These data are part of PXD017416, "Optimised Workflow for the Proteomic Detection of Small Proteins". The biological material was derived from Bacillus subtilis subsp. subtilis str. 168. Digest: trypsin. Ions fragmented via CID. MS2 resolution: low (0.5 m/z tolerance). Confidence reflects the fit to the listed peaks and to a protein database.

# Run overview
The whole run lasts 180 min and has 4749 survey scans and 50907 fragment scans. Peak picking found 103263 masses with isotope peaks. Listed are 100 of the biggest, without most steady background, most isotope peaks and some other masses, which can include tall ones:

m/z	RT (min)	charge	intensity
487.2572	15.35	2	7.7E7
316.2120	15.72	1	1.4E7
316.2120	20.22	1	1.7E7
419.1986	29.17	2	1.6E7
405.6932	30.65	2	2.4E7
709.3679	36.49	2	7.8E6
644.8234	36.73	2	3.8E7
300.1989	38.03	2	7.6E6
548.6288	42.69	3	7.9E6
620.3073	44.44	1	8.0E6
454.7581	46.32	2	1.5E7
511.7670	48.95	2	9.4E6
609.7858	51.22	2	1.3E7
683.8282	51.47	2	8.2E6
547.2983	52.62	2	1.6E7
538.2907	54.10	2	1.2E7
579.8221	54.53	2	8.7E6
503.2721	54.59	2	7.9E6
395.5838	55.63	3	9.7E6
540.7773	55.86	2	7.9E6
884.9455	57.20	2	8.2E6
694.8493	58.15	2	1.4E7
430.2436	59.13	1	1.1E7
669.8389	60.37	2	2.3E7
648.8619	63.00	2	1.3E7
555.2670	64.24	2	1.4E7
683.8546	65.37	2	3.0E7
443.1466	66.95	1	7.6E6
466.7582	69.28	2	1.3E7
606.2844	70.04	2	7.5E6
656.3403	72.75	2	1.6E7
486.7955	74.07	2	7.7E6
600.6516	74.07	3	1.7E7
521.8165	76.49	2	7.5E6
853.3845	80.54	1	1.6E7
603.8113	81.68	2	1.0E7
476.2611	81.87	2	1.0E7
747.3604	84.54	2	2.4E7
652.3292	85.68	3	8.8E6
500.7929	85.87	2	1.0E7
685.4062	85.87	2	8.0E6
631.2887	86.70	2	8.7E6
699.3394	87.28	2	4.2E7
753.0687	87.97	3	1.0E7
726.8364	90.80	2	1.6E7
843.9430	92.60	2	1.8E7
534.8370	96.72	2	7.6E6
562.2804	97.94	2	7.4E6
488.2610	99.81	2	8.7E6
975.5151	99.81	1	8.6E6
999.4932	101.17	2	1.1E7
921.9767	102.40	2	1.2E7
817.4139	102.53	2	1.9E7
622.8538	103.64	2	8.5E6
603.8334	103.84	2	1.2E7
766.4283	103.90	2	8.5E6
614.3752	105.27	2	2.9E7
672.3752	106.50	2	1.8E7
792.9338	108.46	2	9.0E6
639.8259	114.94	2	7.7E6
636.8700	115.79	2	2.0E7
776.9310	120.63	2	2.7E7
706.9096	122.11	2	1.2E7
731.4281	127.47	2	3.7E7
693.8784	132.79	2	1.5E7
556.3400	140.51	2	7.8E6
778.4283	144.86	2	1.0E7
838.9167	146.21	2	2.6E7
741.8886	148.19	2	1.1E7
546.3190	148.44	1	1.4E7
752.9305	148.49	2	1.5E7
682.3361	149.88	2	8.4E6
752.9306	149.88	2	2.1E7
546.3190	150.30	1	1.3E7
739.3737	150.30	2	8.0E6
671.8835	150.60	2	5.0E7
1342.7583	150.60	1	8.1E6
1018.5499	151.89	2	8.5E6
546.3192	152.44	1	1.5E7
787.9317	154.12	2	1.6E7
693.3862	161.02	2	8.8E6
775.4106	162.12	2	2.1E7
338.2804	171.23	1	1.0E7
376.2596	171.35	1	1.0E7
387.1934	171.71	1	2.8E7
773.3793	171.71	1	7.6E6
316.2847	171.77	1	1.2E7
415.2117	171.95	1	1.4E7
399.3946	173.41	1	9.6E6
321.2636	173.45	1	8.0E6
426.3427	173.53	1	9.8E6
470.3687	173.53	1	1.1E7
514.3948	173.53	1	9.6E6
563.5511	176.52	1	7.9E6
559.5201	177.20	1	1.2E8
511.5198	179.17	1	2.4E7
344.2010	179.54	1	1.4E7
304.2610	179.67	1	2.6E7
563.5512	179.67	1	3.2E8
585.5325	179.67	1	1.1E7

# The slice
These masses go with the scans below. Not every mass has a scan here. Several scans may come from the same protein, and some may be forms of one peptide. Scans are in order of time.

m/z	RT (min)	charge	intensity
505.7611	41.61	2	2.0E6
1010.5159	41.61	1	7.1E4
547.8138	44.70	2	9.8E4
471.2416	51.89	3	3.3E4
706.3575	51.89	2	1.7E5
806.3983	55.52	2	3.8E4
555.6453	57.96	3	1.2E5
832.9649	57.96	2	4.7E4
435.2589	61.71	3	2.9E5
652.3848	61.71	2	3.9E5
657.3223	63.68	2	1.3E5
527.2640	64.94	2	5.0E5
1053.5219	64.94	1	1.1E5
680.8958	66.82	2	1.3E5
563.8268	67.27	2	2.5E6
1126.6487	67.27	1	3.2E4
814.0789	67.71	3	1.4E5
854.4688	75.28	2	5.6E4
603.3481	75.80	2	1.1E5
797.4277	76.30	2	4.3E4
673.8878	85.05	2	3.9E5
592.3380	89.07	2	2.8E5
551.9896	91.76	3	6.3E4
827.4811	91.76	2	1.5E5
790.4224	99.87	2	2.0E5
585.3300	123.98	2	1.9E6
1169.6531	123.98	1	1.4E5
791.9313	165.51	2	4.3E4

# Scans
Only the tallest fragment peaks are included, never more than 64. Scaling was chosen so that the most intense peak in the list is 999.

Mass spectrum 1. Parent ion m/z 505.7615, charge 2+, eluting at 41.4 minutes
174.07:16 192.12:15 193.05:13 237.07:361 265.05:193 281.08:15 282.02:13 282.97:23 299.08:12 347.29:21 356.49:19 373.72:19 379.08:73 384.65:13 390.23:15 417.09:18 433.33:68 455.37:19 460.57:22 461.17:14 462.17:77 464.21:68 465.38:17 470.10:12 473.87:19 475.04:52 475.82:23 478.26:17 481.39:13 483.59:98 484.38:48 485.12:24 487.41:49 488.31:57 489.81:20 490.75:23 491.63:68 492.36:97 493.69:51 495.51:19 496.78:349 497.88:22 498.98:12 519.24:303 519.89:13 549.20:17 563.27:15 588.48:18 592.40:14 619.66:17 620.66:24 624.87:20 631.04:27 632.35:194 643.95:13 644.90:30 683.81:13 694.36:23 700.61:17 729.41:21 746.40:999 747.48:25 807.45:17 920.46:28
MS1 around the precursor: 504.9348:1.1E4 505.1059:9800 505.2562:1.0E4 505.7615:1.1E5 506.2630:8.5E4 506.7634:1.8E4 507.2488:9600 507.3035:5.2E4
Top hit: TYNIGDTVK
Confidence in the match: confident, 99%
Other possibilities: -
Peak labels:
m/z 237.07: a2
m/z 265.05: b2
m/z 347.29: y3
m/z 379.08: b3
m/z 462.17: y4
m/z 464.21: a4
m/z 492.36: b4
m/z 496.78: precursor-H2O^2+
m/z 519.24: y5
m/z 632.35: y6
m/z 729.41: y7-NH3
m/z 746.40: y7
m/z 747.48: y7 13C

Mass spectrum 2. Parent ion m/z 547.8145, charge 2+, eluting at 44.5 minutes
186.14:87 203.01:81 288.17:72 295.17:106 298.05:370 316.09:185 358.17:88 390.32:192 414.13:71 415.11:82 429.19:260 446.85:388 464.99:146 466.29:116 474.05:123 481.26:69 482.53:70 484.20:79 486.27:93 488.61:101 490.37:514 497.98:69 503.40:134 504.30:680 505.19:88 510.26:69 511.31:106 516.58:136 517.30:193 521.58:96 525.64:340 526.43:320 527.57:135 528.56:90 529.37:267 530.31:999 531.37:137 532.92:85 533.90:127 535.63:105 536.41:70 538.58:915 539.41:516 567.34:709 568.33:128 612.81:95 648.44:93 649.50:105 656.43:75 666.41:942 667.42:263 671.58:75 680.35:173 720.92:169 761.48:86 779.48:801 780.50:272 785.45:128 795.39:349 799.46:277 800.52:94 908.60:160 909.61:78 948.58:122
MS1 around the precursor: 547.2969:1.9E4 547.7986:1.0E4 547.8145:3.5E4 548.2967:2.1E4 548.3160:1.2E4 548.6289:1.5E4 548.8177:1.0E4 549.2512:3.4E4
Top hit: DSILVTRYK
Confidence in the match: confident, 99%
Other possibilities: -
Peak labels:
m/z 203.01: b2
m/z 288.17: a3
m/z 298.05: b3-H2O
m/z 316.09: b3
m/z 390.32: y6^2+
m/z 429.19: b4
m/z 446.85: y7^2+
m/z 466.29: y3
m/z 481.26: y8-H2O^2+
m/z 490.37: y8^2+
m/z 510.26: b5-H2O
m/z 538.58: precursor-H2O^2+
m/z 567.34: y4
m/z 568.33: y4 13C
m/z 666.41: y5
m/z 667.42: y5 13C
m/z 761.48: y6-H2O
m/z 779.48: y6
m/z 780.50: y6 13C
m/z 785.45: b7
m/z 948.58: b8

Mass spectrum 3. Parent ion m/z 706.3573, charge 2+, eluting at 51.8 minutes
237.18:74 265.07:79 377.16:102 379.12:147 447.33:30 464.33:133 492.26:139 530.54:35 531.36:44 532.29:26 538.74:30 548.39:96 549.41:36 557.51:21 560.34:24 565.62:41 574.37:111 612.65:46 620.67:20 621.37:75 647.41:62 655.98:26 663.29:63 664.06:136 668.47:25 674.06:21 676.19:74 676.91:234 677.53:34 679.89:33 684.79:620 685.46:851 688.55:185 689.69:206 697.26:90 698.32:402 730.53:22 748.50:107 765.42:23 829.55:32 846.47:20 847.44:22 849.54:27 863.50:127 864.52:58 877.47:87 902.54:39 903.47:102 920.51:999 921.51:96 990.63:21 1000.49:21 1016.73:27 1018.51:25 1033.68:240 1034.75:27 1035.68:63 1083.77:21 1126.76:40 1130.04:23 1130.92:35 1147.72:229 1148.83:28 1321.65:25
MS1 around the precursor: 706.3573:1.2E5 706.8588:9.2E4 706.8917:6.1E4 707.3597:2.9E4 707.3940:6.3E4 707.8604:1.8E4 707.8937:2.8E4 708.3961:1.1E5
Compared with scan 1, the neutral mass is about 401.19 Da heavier. The peaks in common include that scan's b2, b3 and b4. Shifted by that mass: that scan's y3 to 748.50 (y6 here), y4 to 863.50 (y7 here), y5 to 920.51 (y8 here), y6 to 1033.68 (y9 here), y7 to 1147.72 (y10 here).
Top hit: TYNIGDTVK(carb)TEK
Confidence in the match: probable, 90%
Other possibilities: -
Peak labels:
m/z 237.18: a2
m/z 265.07: b2
m/z 377.16: y3
m/z 379.12: b3
m/z 464.33: a4
m/z 492.26: b4
m/z 548.39: y4
m/z 574.37: y10^2+
m/z 655.98: y11^2+
m/z 697.26: precursor-H2O^2+
m/z 698.32: precursor-NH3^2+
m/z 730.53: y6-H2O
m/z 748.50: y6
m/z 765.42: b7
m/z 847.44: b8-NH3
m/z 863.50: y7
m/z 902.54: y8-H2O
m/z 903.47: y8-NH3
m/z 920.51: y8
m/z 921.51: y8 13C
m/z 1018.51: b9-NH3
m/z 1033.68: y9
m/z 1034.75: y9 13C
m/z 1035.68: b9
m/z 1147.72: y10
m/z 1148.83: y10 13C

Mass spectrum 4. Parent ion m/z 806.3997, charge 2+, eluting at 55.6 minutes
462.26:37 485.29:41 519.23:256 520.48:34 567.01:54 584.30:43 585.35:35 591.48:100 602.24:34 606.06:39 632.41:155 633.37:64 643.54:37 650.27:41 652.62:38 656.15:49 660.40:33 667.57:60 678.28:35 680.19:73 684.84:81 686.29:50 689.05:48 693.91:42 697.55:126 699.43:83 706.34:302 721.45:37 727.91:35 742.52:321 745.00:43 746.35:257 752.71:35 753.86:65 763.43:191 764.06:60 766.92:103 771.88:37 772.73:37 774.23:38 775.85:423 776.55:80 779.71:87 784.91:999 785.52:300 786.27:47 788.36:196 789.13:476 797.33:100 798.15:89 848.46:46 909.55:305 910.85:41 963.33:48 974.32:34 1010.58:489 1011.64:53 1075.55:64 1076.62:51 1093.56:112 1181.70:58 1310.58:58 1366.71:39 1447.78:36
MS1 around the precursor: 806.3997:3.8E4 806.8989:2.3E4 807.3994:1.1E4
Relative to scan 1, the neutral mass is about 601.28 Da heavier. The peaks in common include that scan's y4, y5, y6 and y7. Shifted by that mass: scan 1's b4 to 1093.56 (b9 here).
Top hit: AETEK(carb)TYNIGDTVK
Confidence in the match: probable, 90%
Other possibilities: -
Peak labels:
m/z 462.26: y4
m/z 519.23: y5
m/z 584.30: b5-H2O
m/z 591.48: y10^2+
m/z 602.24: b5
m/z 632.41: y6
m/z 633.37: y6 13C
m/z 686.29: b6-NH3
m/z 697.55: y12-H2O^2+
m/z 706.34: y12^2+
m/z 746.35: y7
m/z 797.33: precursor-H2O^2+
m/z 848.46: b7-H2O
m/z 909.55: y8
m/z 1010.58: y9
m/z 1011.64: y9 13C
m/z 1075.55: b9-H2O
m/z 1093.56: b9
m/z 1181.70: y10
m/z 1366.71: b12
m/z 1447.78: b13-H2O

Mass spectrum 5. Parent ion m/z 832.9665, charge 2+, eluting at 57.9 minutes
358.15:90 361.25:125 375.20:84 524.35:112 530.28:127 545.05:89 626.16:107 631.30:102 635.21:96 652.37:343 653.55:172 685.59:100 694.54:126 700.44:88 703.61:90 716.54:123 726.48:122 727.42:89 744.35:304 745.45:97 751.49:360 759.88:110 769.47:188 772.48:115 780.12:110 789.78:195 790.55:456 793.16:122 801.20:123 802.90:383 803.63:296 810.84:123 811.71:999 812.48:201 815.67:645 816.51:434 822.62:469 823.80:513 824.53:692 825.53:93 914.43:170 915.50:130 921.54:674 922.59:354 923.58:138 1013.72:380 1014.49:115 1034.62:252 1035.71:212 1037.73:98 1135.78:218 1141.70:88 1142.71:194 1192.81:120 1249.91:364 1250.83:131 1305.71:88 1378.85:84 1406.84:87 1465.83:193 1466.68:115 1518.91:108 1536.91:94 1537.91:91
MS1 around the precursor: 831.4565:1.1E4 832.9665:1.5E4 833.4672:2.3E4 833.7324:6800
Top hit: KASEGGTIVAVQYTIK
Confidence in the match: confident, 99%
Other possibilities: -
Peak labels:
m/z 361.25: y3
m/z 524.35: y4
m/z 530.28: b6
m/z 631.30: b7
m/z 652.37: y5
m/z 653.55: y5 13C
m/z 703.61: b14^2+
m/z 726.48: b8-H2O
m/z 744.35: b8
m/z 745.45: b8 13C
m/z 751.49: y6
m/z 822.62: y7
m/z 823.80: precursor-H2O^2+
m/z 914.43: b10
m/z 921.54: y8
m/z 922.59: y8 13C
m/z 1013.72: b11
m/z 1034.62: y9
m/z 1135.78: y10
m/z 1141.70: b12
m/z 1192.81: y11
m/z 1249.91: y12
m/z 1250.83: y12 13C
m/z 1378.85: y13
m/z 1465.83: y14
m/z 1466.68: y14 13C
m/z 1518.91: b15
m/z 1536.91: y15
m/z 1537.91: y15 13C

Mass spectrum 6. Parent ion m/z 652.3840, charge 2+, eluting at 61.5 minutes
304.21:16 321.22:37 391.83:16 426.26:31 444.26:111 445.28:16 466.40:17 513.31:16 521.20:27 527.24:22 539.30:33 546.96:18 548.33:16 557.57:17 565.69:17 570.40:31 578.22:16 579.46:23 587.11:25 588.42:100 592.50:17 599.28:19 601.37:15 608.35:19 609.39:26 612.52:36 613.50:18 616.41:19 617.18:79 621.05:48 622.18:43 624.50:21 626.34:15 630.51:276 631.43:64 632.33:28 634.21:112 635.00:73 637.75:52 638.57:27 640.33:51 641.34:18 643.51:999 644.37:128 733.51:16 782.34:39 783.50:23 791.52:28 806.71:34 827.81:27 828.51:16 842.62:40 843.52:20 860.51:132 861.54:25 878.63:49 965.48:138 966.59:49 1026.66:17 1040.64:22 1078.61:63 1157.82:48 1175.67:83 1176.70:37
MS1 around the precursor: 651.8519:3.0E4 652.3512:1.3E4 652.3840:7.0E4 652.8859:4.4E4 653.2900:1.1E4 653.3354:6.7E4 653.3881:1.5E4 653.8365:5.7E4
Top hit: KPISSFSIPTVK
Confidence in the match: confident, 99%
Other possibilities: -
Peak labels:
m/z 321.22: b3-H2O
m/z 444.26: y4
m/z 445.28: y4 13C
m/z 539.30: y5-H2O
m/z 588.42: y11^2+
m/z 643.51: precursor-H2O^2+
m/z 644.37: y6
m/z 791.52: y7
m/z 842.62: b8-H2O
m/z 860.51: b8
m/z 878.63: y8
m/z 965.48: y9
m/z 966.59: y9 13C
m/z 1040.64: b10-H2O
m/z 1078.61: y10
m/z 1175.67: y11
m/z 1176.70: y11 13C

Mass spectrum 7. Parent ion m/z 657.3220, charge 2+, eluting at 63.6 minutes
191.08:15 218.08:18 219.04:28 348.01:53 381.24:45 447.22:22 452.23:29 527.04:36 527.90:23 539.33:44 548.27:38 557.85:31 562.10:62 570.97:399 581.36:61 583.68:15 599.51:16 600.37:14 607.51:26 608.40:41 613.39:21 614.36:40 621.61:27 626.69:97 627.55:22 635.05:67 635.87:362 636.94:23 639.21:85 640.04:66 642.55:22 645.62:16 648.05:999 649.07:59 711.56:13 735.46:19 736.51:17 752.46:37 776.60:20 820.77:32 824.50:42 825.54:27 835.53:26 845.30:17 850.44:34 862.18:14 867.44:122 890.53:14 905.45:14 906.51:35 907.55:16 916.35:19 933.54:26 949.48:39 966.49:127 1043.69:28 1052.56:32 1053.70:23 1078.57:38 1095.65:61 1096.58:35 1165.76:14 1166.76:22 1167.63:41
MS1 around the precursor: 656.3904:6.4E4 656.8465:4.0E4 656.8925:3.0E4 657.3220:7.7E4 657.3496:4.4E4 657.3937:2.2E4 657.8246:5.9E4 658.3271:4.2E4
Top hit: AFEVDK(carb)EAYAK
Confidence in the match: probable, 90%
Other possibilities: -
Peak labels:
m/z 219.04: b2
m/z 381.24: y3
m/z 447.22: b4
m/z 452.23: y4
m/z 548.27: y9^2+
m/z 581.36: y5
m/z 648.05: precursor-H2O^2+
m/z 752.46: y6
m/z 850.44: y7-NH3
m/z 867.44: y7
m/z 933.54: b8
m/z 949.48: y8-NH3
m/z 966.49: y8
m/z 1095.65: y9
m/z 1167.63: b10

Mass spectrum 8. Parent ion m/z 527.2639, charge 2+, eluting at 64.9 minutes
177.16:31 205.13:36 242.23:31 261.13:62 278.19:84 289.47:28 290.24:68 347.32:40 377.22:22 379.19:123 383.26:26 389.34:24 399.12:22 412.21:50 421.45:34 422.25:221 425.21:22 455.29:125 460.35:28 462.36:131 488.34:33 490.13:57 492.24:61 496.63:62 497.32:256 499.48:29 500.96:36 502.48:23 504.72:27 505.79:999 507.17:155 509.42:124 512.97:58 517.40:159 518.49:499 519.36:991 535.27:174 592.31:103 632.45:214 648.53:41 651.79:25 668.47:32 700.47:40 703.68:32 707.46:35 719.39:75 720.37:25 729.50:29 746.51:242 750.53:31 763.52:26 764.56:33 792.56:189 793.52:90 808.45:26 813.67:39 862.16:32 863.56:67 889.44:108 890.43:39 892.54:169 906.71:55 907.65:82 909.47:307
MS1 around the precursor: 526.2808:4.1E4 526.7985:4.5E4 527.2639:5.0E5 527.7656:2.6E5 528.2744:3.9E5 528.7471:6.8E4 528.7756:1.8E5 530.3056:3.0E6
Compared with scan 1, this peptide measures about 43.00 Da heavier. Shared peaks include that scan's y3, y4, y5, y6 and y7. Shifted by that mass: that scan's b3 to 422.25, b4 to 535.27.
Top hit: (carb)-TYNIGDTVK
Confidence in the match: probable, 90%
Other possibilities: -
Peak labels:
m/z 290.24: b2-H2O
m/z 347.32: y3
m/z 422.25: b3
m/z 455.29: y8^2+
m/z 462.36: y4
m/z 517.40: b4-H2O
m/z 518.49: precursor-H2O^2+
m/z 519.36: y5
m/z 535.27: b4
m/z 592.31: b5
m/z 632.45: y6
m/z 707.46: b6
m/z 729.50: y7-NH3
m/z 746.51: y7
m/z 808.45: b7
m/z 889.44: b8-H2O
m/z 892.54: y8-NH3
m/z 909.47: y8

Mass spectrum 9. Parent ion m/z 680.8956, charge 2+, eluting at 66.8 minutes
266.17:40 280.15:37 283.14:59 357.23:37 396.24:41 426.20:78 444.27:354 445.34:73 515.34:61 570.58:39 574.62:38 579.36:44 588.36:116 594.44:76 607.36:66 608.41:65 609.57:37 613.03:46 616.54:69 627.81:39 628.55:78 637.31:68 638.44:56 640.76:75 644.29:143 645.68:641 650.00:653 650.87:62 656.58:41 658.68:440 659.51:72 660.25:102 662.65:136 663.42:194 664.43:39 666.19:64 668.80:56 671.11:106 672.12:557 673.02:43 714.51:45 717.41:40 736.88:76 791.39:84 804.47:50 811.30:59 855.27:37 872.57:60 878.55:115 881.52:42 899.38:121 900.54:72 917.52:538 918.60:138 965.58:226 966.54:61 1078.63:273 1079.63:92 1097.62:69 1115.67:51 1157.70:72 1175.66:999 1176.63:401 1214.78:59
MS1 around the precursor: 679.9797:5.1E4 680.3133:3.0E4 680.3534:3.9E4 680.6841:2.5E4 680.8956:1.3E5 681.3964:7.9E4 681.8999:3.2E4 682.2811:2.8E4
Relative to scan 6, the neutral mass is about 57.02 Da heavier. The peaks in common include scan 6's y4, y6, y7, y8, y9, y10, y11 and y11^2+. Shifted by that mass: scan 6's b8 to 917.52.
Top hit: (cam)-KPISSFSIPTVK
Confidence in the match: likely, 75%
Other possibilities: K(cam)PISSFSIPTVK, unlikely, 15%
These differ only in where the modification sits.
Peak labels, assuming the first:
m/z 266.17: b2-NH3
m/z 283.14: b2
m/z 396.24: b3
m/z 426.20: y4-H2O
m/z 444.27: y4
m/z 445.34: y4 13C
m/z 588.36: y11^2+
m/z 644.29: y6
m/z 672.12: precursor-H2O^2+
m/z 717.41: b6
m/z 791.39: y7
m/z 804.47: b7
m/z 878.55: y8
m/z 899.38: b8-H2O
m/z 917.52: b8
m/z 918.60: b8 13C
m/z 965.58: y9
m/z 966.54: y9 13C
m/z 1078.63: y10
m/z 1079.63: y10 13C
m/z 1097.62: b10-H2O
m/z 1115.67: b10
m/z 1157.70: y11-H2O
m/z 1175.66: y11
m/z 1176.63: y11 13C
m/z 1214.78: b11

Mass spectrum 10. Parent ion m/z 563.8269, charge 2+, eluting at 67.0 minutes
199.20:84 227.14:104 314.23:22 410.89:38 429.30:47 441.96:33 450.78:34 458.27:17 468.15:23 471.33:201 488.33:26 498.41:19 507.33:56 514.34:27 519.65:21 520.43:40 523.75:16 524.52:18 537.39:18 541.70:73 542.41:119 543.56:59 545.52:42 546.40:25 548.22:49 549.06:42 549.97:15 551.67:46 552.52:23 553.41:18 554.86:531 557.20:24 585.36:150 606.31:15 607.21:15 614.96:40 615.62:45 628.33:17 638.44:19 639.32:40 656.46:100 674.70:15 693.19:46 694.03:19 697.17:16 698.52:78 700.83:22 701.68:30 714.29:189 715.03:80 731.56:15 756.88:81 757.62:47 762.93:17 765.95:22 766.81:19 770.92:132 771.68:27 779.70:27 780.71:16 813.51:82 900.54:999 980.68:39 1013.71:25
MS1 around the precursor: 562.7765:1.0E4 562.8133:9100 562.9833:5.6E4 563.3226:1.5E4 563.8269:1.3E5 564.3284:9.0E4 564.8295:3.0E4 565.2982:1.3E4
Top hit: ILSDLNPNIK
Confidence in the match: confident, 99%
Other possibilities: -
Peak labels:
m/z 199.20: a2
m/z 227.14: b2
m/z 314.23: b3
m/z 429.30: b4
m/z 450.78: y8^2+
m/z 471.33: y4
m/z 507.33: y9^2+
m/z 514.34: a5
m/z 542.41: b5
m/z 554.86: precursor-H2O^2+
m/z 585.36: y5
m/z 638.44: b6-H2O
m/z 639.32: b6-NH3
m/z 656.46: b6
m/z 698.52: y6
m/z 813.51: y7
m/z 900.54: y8
m/z 980.68: b9
m/z 1013.71: y9

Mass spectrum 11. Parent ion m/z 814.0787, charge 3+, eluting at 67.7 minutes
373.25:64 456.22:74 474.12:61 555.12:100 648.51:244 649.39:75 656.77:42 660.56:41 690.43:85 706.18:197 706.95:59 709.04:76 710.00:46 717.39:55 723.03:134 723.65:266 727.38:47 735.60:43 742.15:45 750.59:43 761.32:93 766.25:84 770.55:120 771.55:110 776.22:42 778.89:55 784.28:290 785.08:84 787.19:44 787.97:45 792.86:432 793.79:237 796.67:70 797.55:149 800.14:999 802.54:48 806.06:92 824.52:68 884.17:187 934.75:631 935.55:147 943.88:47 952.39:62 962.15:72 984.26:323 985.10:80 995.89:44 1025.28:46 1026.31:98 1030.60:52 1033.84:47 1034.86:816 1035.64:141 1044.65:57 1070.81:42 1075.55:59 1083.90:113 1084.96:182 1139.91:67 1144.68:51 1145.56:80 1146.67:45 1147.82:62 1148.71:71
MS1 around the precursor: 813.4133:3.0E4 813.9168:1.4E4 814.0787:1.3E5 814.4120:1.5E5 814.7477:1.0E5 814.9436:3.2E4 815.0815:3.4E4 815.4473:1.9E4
Top hit: (carb)-TEVTVTKVEDRDTVGTQYVEK
Confidence in the match: probable, 85%
Other possibilities: -
Peak labels:
m/z 373.25: b3
m/z 456.22: b4-H2O
m/z 474.12: b4
m/z 648.51: y11^2+
m/z 706.18: y12^2+
m/z 709.04: b12^2+
m/z 761.32: y13-H2O^2+
m/z 766.25: y20^3+
m/z 770.55: y13^2+
m/z 784.28: b7-H2O
m/z 785.08: b7-H2O 13C
m/z 800.14: b14-H2O^2+
m/z 802.54: b7
m/z 824.52: y7
m/z 884.17: y15^2+
m/z 934.75: y16^2+
m/z 984.26: y17^2+
m/z 1030.60: b9
m/z 1034.86: y18^2+
m/z 1083.90: y19^2+
m/z 1145.56: b10
m/z 1146.67: b10 13C
m/z 1148.71: y20^2+

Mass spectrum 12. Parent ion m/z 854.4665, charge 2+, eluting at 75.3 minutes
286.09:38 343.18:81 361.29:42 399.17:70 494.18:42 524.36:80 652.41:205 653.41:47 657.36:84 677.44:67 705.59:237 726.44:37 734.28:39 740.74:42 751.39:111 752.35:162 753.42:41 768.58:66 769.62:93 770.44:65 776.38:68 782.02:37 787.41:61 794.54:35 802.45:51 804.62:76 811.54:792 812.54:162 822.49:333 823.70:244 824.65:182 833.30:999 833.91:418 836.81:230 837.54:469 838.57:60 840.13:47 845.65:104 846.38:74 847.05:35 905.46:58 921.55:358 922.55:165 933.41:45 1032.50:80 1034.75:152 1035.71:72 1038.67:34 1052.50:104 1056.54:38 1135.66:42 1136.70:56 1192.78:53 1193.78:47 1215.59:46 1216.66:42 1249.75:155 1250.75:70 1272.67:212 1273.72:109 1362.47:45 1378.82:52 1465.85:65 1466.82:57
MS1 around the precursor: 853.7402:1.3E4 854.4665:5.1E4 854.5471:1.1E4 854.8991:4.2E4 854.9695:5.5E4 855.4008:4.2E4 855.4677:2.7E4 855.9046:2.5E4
Relative to scan 5, this peptide measures about 43.00 Da heavier. The peaks in common include that scan's y7, y8, y9, y10, y11, y12, y13 and y14. Moved by the same mass: that scan's b8 to 787.41, b11 to 1056.54.
Top hit: (carb)-KASEGGTIVAVQYTIK
Confidence in the match: likely, 80%
Other possibilities: K(carb)ASEGGTIVAVQYTIK, unlikely, 10%
These differ only in where the modification sits.
Peak labels, assuming the first:
m/z 343.18: y3-H2O
m/z 361.29: y3
m/z 524.36: y4
m/z 652.41: y5
m/z 653.41: y5 13C
m/z 657.36: b7-NH3
m/z 751.39: y6
m/z 787.41: b8
m/z 822.49: y7
m/z 845.65: precursor-H2O^2+
m/z 921.55: y8
m/z 922.55: y8 13C
m/z 1034.75: y9
m/z 1035.71: y9 13C
m/z 1038.67: b11-H2O
m/z 1056.54: b11
m/z 1135.66: y10
m/z 1192.78: y11
m/z 1193.78: y11 13C
m/z 1249.75: y12
m/z 1250.75: y12 13C
m/z 1378.82: y13
m/z 1465.85: y14
m/z 1466.82: y14 13C

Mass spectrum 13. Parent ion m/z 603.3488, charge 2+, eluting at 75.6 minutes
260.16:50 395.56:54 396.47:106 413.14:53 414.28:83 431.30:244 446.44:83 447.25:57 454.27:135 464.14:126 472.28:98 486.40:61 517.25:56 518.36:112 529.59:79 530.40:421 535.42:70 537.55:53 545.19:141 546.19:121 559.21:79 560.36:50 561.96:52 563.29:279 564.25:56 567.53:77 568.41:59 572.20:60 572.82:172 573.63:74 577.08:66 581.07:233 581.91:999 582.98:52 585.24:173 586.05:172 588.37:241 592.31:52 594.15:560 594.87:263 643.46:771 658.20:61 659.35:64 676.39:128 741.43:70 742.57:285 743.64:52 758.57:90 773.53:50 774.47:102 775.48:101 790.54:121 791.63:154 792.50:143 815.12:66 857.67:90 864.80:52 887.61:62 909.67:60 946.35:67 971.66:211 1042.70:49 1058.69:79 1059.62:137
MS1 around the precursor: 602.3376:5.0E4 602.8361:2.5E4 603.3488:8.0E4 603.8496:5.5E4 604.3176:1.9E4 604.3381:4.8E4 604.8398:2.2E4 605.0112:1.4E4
Top hit: FSNDVIVK(carb)IK
Confidence in the match: probable, 90%
Other possibilities: -
Peak labels:
m/z 260.16: y2
m/z 414.28: y3-NH3
m/z 431.30: y3
m/z 464.14: b4
m/z 486.40: y8^2+
m/z 530.40: y4
m/z 545.19: b5-H2O
m/z 563.29: b5
m/z 564.25: b5 13C
m/z 594.15: precursor-H2O^2+
m/z 643.46: y5
m/z 659.35: b6-NH3
m/z 676.39: b6
m/z 742.57: y6
m/z 743.64: y6 13C
m/z 775.48: b7
m/z 857.67: y7
m/z 971.66: y8
m/z 1042.70: b9-NH3
m/z 1058.69: y9
m/z 1059.62: b9

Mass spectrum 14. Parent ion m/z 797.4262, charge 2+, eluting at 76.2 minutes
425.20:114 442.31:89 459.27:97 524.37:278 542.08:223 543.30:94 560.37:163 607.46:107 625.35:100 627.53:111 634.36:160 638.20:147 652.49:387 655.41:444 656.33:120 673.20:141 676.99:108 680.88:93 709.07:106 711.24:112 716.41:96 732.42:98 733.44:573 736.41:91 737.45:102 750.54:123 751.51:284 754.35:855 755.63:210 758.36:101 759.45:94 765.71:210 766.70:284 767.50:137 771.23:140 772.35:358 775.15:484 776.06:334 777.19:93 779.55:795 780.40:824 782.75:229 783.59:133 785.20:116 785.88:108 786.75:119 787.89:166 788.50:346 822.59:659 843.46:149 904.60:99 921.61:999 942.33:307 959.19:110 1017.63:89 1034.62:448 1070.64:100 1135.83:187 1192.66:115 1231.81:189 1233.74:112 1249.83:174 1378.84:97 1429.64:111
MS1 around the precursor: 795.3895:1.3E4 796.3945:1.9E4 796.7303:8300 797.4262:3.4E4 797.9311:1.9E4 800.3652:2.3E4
Against scan 5, this peptide measures about 71.08 Da lighter. The peaks in common include that scan's y6, y7, y8, y9, y10, y11, y12 and y13. Moved by the same mass: that scan's b6 to 459.27 (b5 here), b7 to 560.37 (b6 here), b8 to 673.20 (b7 here), b10 to 843.46 (b9 here), b11 to 942.33 (b10 here).
Top hit: (cam)-ASEGGTIVAVQYTIK
Confidence in the match: possible, 55%
Other possibilities: -
Peak labels:
m/z 459.27: b5
m/z 524.37: y4
m/z 560.37: b6
m/z 634.36: y5-H2O
m/z 652.49: y5
m/z 655.41: b7-H2O
m/z 656.33: b7-H2O 13C
m/z 673.20: b7
m/z 733.44: y14^2+
m/z 751.51: y6
m/z 754.35: b8-H2O
m/z 772.35: b8
m/z 788.50: precursor-H2O^2+
m/z 822.59: y7
m/z 843.46: b9
m/z 904.60: y8-NH3
m/z 921.61: y8
m/z 942.33: b10
m/z 1017.63: y9-NH3
m/z 1034.62: y9
m/z 1070.64: b11
m/z 1135.83: y10
m/z 1192.66: y11
m/z 1231.81: y12-H2O
m/z 1233.74: b12
m/z 1249.83: y12
m/z 1378.84: y13

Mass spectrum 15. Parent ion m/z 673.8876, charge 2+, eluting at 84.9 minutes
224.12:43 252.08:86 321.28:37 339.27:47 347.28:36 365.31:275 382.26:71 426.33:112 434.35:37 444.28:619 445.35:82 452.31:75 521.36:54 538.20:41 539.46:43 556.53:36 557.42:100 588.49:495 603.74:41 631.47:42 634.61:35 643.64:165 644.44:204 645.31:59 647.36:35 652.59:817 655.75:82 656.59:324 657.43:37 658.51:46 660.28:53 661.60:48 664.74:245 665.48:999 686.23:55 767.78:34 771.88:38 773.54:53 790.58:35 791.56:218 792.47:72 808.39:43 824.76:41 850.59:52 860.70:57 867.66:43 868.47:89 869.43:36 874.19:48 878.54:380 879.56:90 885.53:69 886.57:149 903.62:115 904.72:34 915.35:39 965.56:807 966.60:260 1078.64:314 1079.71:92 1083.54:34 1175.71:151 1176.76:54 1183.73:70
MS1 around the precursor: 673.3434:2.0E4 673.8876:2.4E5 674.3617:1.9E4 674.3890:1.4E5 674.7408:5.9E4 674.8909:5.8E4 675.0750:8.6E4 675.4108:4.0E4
Compared with scan 6, this peptide measures about 43.01 Da heavier. Shared peaks include that scan's y4, y6, y7, y8, y9, y10, y11 and y11^2+. Moved by the same mass: that scan's b8 to 903.62.
Top hit: (carb)-KPISSFSIPTVK
Confidence in the match: probable, 85%
Other possibilities: K(carb)PISSFSIPTVK, unlikely, 5%
These differ only in where the modification sits.
Peak labels, assuming the first:
m/z 252.08: b2-NH3
m/z 347.28: y3
m/z 365.31: b3-NH3
m/z 382.26: b3
m/z 426.33: y4-H2O
m/z 444.28: y4
m/z 445.35: y4 13C
m/z 452.31: b4-NH3
m/z 557.42: y5
m/z 588.49: y11^2+
m/z 644.44: y6
m/z 645.31: y6 13C
m/z 664.74: precursor-H2O^2+
m/z 790.58: b7
m/z 791.56: y7
m/z 792.47: y7 13C
m/z 878.54: y8
m/z 879.56: y8 13C
m/z 885.53: b8-H2O
m/z 886.57: b8-NH3
m/z 903.62: b8
m/z 904.72: b8 13C
m/z 965.56: y9
m/z 966.60: y9 13C
m/z 1078.64: y10
m/z 1079.71: y10 13C
m/z 1083.54: b10-H2O
m/z 1175.71: y11
m/z 1176.76: y11 13C
m/z 1183.73: b11-NH3

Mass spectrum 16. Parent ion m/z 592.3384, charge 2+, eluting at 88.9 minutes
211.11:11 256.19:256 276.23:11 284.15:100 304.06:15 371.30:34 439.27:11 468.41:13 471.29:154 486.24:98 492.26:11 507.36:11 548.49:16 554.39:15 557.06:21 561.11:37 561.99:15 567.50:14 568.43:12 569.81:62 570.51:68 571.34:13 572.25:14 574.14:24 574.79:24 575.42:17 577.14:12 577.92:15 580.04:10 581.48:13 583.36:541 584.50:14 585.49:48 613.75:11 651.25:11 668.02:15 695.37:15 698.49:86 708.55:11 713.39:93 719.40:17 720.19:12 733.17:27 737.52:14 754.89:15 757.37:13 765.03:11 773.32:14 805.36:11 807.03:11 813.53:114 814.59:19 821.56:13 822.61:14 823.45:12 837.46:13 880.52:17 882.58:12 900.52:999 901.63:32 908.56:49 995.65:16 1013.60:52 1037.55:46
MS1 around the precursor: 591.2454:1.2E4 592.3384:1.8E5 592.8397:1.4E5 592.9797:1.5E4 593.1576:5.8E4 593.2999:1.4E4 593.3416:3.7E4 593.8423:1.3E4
Relative to scan 10, this peptide measures about 57.02 Da heavier. Shared peaks include scan 10's y4, y5, y6, y7, y8 and y9. Shifted by that mass: that scan's b2 to 284.15, b3 to 371.30, b4 to 486.24, b6 to 713.39, b9 to 1037.55.
Top hit: (cam)-ILSDLNPNIK
Confidence in the match: probable, 85%
Other possibilities: -
Peak labels:
m/z 256.19: a2
m/z 284.15: b2
m/z 371.30: b3
m/z 471.29: y4
m/z 486.24: b4
m/z 583.36: precursor-H2O^2+
m/z 585.49: y5
m/z 698.49: y6
m/z 713.39: b6
m/z 813.53: y7
m/z 814.59: y7 13C
m/z 900.52: y8
m/z 901.63: y8 13C
m/z 1013.60: y9
m/z 1037.55: b9

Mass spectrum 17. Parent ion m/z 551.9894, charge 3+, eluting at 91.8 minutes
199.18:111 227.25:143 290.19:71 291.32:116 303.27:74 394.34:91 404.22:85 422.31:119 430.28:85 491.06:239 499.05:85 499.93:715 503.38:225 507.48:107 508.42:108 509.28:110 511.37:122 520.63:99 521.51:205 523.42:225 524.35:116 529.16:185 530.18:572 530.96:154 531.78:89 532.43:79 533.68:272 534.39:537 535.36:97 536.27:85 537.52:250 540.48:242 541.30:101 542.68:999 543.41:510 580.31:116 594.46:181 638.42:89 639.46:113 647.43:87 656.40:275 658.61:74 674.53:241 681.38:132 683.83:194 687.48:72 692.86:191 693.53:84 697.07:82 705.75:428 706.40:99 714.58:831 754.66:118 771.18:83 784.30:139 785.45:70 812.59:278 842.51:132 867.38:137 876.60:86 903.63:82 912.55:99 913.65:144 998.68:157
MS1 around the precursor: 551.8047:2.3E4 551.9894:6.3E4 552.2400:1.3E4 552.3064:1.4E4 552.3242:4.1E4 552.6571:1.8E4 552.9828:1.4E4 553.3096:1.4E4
Against scan 10, the neutral mass is about 527.31 Da heavier. Shared peaks include that scan's b2 and b6. Shifted by that mass, divided by the ion's charge: scan 10's y4 to 998.68 (y9 here), y8^2+ to 714.58 (y13^2+ here), y9^2+ to 771.18 (y14^2+ here).
Top hit: ILSDLNPNIK(carb)VTGVK
Confidence in the match: probable, 90%
Other possibilities: -
Peak labels:
m/z 199.18: a2
m/z 227.25: b2
m/z 303.27: y3
m/z 394.34: y7^2+
m/z 404.22: y4
m/z 491.06: b9^2+ or y9-H2O^2+
m/z 499.93: y9^2+
m/z 503.38: y5
m/z 638.42: b6-H2O
m/z 656.40: b6
m/z 674.53: y6
m/z 714.58: y13^2+
m/z 754.66: b14^2+
m/z 771.18: y14^2+
m/z 998.68: y9

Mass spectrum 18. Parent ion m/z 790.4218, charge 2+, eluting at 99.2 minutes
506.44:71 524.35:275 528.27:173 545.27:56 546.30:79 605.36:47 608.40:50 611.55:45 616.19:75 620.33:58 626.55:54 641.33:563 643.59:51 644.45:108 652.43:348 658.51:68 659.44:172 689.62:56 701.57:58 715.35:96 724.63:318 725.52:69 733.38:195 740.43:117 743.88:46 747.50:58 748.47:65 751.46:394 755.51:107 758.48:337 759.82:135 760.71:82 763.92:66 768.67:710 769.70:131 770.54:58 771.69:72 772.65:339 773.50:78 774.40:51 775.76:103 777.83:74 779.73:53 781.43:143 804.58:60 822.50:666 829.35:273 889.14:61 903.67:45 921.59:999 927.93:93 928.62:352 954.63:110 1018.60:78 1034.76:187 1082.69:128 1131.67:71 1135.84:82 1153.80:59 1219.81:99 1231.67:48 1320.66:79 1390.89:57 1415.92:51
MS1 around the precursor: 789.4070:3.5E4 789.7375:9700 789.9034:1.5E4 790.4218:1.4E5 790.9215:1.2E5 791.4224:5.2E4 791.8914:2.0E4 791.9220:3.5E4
Against scan 5, this peptide measures about 85.09 Da lighter. The peaks in common include scan 5's y4, y5, y6, y7, y8, y9 and y10. Moved by the same mass: scan 5's b7 to 546.30 (b6 here), b8 to 659.44 (b7 here), b10 to 829.35 (b9 here), b11 to 928.62 (b10 here).
Top hit: (carb)-ASEGGTIVAVQYTIK
Confidence in the match: probable, 85%
Other possibilities: -
Peak labels:
m/z 506.44: y4-H2O
m/z 524.35: y4
m/z 528.27: b6-H2O
m/z 546.30: b6
m/z 641.33: b7-H2O
m/z 652.43: y5
m/z 659.44: b7
m/z 724.63: y14-H2O^2+
m/z 733.38: y14^2+ or y6-H2O
m/z 740.43: b8-H2O
m/z 751.46: y6
m/z 758.48: b8
m/z 781.43: precursor-H2O^2+
m/z 804.58: y7-H2O
m/z 822.50: y7
m/z 829.35: b9
m/z 903.67: y8-H2O
m/z 921.59: y8
m/z 928.62: b10
m/z 1034.76: y9
m/z 1135.84: y10
m/z 1231.67: y12-H2O
m/z 1320.66: b13

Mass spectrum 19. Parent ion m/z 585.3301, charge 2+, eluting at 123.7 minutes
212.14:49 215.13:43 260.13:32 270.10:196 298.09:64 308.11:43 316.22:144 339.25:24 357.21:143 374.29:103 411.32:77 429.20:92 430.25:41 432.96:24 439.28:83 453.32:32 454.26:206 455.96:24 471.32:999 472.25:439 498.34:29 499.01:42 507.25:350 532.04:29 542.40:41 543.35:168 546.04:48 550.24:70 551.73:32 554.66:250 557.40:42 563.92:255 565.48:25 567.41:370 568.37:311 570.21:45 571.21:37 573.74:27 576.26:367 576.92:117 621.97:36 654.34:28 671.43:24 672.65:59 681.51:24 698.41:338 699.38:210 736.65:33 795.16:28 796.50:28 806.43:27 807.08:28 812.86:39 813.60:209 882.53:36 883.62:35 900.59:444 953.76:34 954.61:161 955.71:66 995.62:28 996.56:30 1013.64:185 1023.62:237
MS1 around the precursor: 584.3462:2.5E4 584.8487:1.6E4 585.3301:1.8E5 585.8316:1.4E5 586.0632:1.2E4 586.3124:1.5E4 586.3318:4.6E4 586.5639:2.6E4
Relative to scan 16, the neutral mass is about 14.02 Da lighter. The peaks in common include that scan's y4, y6, y7, y8 and y9. Moved by the same mass: that scan's b2 to 270.10, b3 to 357.21, b9 to 1023.62.
Top hit: (carb)-ILSDLNPNIK
Confidence in the match: probable, 90%
Other possibilities: -
Peak labels:
m/z 260.13: y2
m/z 270.10: b2
m/z 339.25: b3-H2O
m/z 357.21: b3
m/z 374.29: y3
m/z 453.32: y4-H2O
m/z 454.26: b4-H2O or y4-NH3
m/z 471.32: y4
m/z 507.25: y9^2+
m/z 557.40: a5
m/z 567.41: b5-H2O
m/z 576.26: precursor-H2O^2+
m/z 671.43: a6
m/z 698.41: y6
m/z 813.60: y7
m/z 900.59: y8
m/z 996.56: y9-NH3
m/z 1013.64: y9
m/z 1023.62: b9

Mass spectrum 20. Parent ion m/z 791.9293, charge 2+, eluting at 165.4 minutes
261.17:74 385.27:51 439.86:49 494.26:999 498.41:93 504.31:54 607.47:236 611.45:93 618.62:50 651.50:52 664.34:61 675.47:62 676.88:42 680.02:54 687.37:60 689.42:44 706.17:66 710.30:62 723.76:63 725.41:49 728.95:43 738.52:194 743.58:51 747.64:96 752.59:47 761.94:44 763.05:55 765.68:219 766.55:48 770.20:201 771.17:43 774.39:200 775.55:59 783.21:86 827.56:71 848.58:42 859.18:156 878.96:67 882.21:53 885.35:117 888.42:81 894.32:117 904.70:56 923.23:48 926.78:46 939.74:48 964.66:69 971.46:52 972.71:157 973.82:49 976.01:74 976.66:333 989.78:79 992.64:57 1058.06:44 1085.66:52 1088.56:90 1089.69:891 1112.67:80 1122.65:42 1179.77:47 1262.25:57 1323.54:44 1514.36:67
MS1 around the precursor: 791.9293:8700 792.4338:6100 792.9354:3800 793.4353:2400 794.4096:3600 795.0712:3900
Top hit: (carb)-LIDLLSFMLPSYK
Confidence in the match: probable, 90%
Other possibilities: -
Peak labels:
m/z 385.27: b3
m/z 494.26: y4
m/z 498.41: b4
m/z 607.47: y5
m/z 611.45: b5
m/z 738.52: y6
m/z 783.21: precursor-H2O^2+
m/z 827.56: b7-H2O
m/z 972.71: y8
m/z 973.82: y8 13C
m/z 976.66: b8
m/z 1085.66: y9
m/z 1089.69: b9

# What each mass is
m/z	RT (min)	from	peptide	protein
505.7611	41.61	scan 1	TYNIGDTVK	yxkC
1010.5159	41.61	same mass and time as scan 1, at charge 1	TYNIGDTVK	yxkC
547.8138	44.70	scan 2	DSILVTRYK	yvcJ
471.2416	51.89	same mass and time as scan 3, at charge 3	TYNIGDTVK(carb)TEK	yxkC
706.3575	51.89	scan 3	TYNIGDTVK(carb)TEK	yxkC
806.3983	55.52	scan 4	AETEK(carb)TYNIGDTVK	yxkC
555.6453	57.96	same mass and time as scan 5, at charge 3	KASEGGTIVAVQYTIK	yxkC
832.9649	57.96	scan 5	KASEGGTIVAVQYTIK	yxkC
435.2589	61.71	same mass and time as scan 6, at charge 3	KPISSFSIPTVK	yxkC
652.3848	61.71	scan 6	KPISSFSIPTVK	yxkC
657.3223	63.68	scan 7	AFEVDK(carb)EAYAK	yxkC
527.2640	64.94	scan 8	(carb)-TYNIGDTVK	yxkC
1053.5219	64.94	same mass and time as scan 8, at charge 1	(carb)-TYNIGDTVK	yxkC
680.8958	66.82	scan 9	(cam)-KPISSFSIPTVK (site uncertain)	yxkC
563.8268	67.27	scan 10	ILSDLNPNIK	yxkC
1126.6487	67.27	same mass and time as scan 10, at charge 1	ILSDLNPNIK	yxkC
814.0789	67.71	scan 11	(carb)-TEVTVTKVEDRDTVGTQYVEK	yxkC
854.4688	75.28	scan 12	(carb)-KASEGGTIVAVQYTIK (site uncertain)	yxkC
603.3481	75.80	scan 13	FSNDVIVK(carb)IK	yxkC
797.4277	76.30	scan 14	(cam)-ASEGGTIVAVQYTIK (uncertain)	yxkC, if the peptide is right
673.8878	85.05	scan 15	(carb)-KPISSFSIPTVK (site uncertain)	yxkC
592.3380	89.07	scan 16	(cam)-ILSDLNPNIK	yxkC
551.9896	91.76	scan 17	ILSDLNPNIK(carb)VTGVK	yxkC
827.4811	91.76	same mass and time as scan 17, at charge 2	ILSDLNPNIK(carb)VTGVK	yxkC
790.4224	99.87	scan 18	(carb)-ASEGGTIVAVQYTIK	yxkC
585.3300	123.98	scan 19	(carb)-ILSDLNPNIK	yxkC
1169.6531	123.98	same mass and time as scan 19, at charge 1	(carb)-ILSDLNPNIK	yxkC
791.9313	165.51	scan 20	(carb)-LIDLLSFMLPSYK	yvcJ

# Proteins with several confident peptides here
- Scans 1, 3, 4, 5, 6, 7, 8, 9, 10, 11, 12, 13, 15, 16, 17, 18 and 19: 11 peptides of Uncharacterized protein YxkC (yxkC, P94356). These scans cover residues 40-93, 98-109, 139-164 and 171-180 of its 180 residues. Scan 14 may belong here too.
- Scans 2 and 20: 2 peptides of Nucleotide-binding protein YvcJ (yvcJ, O06973). These scans cover residues 101-109 and 233-245 of its 295 residues.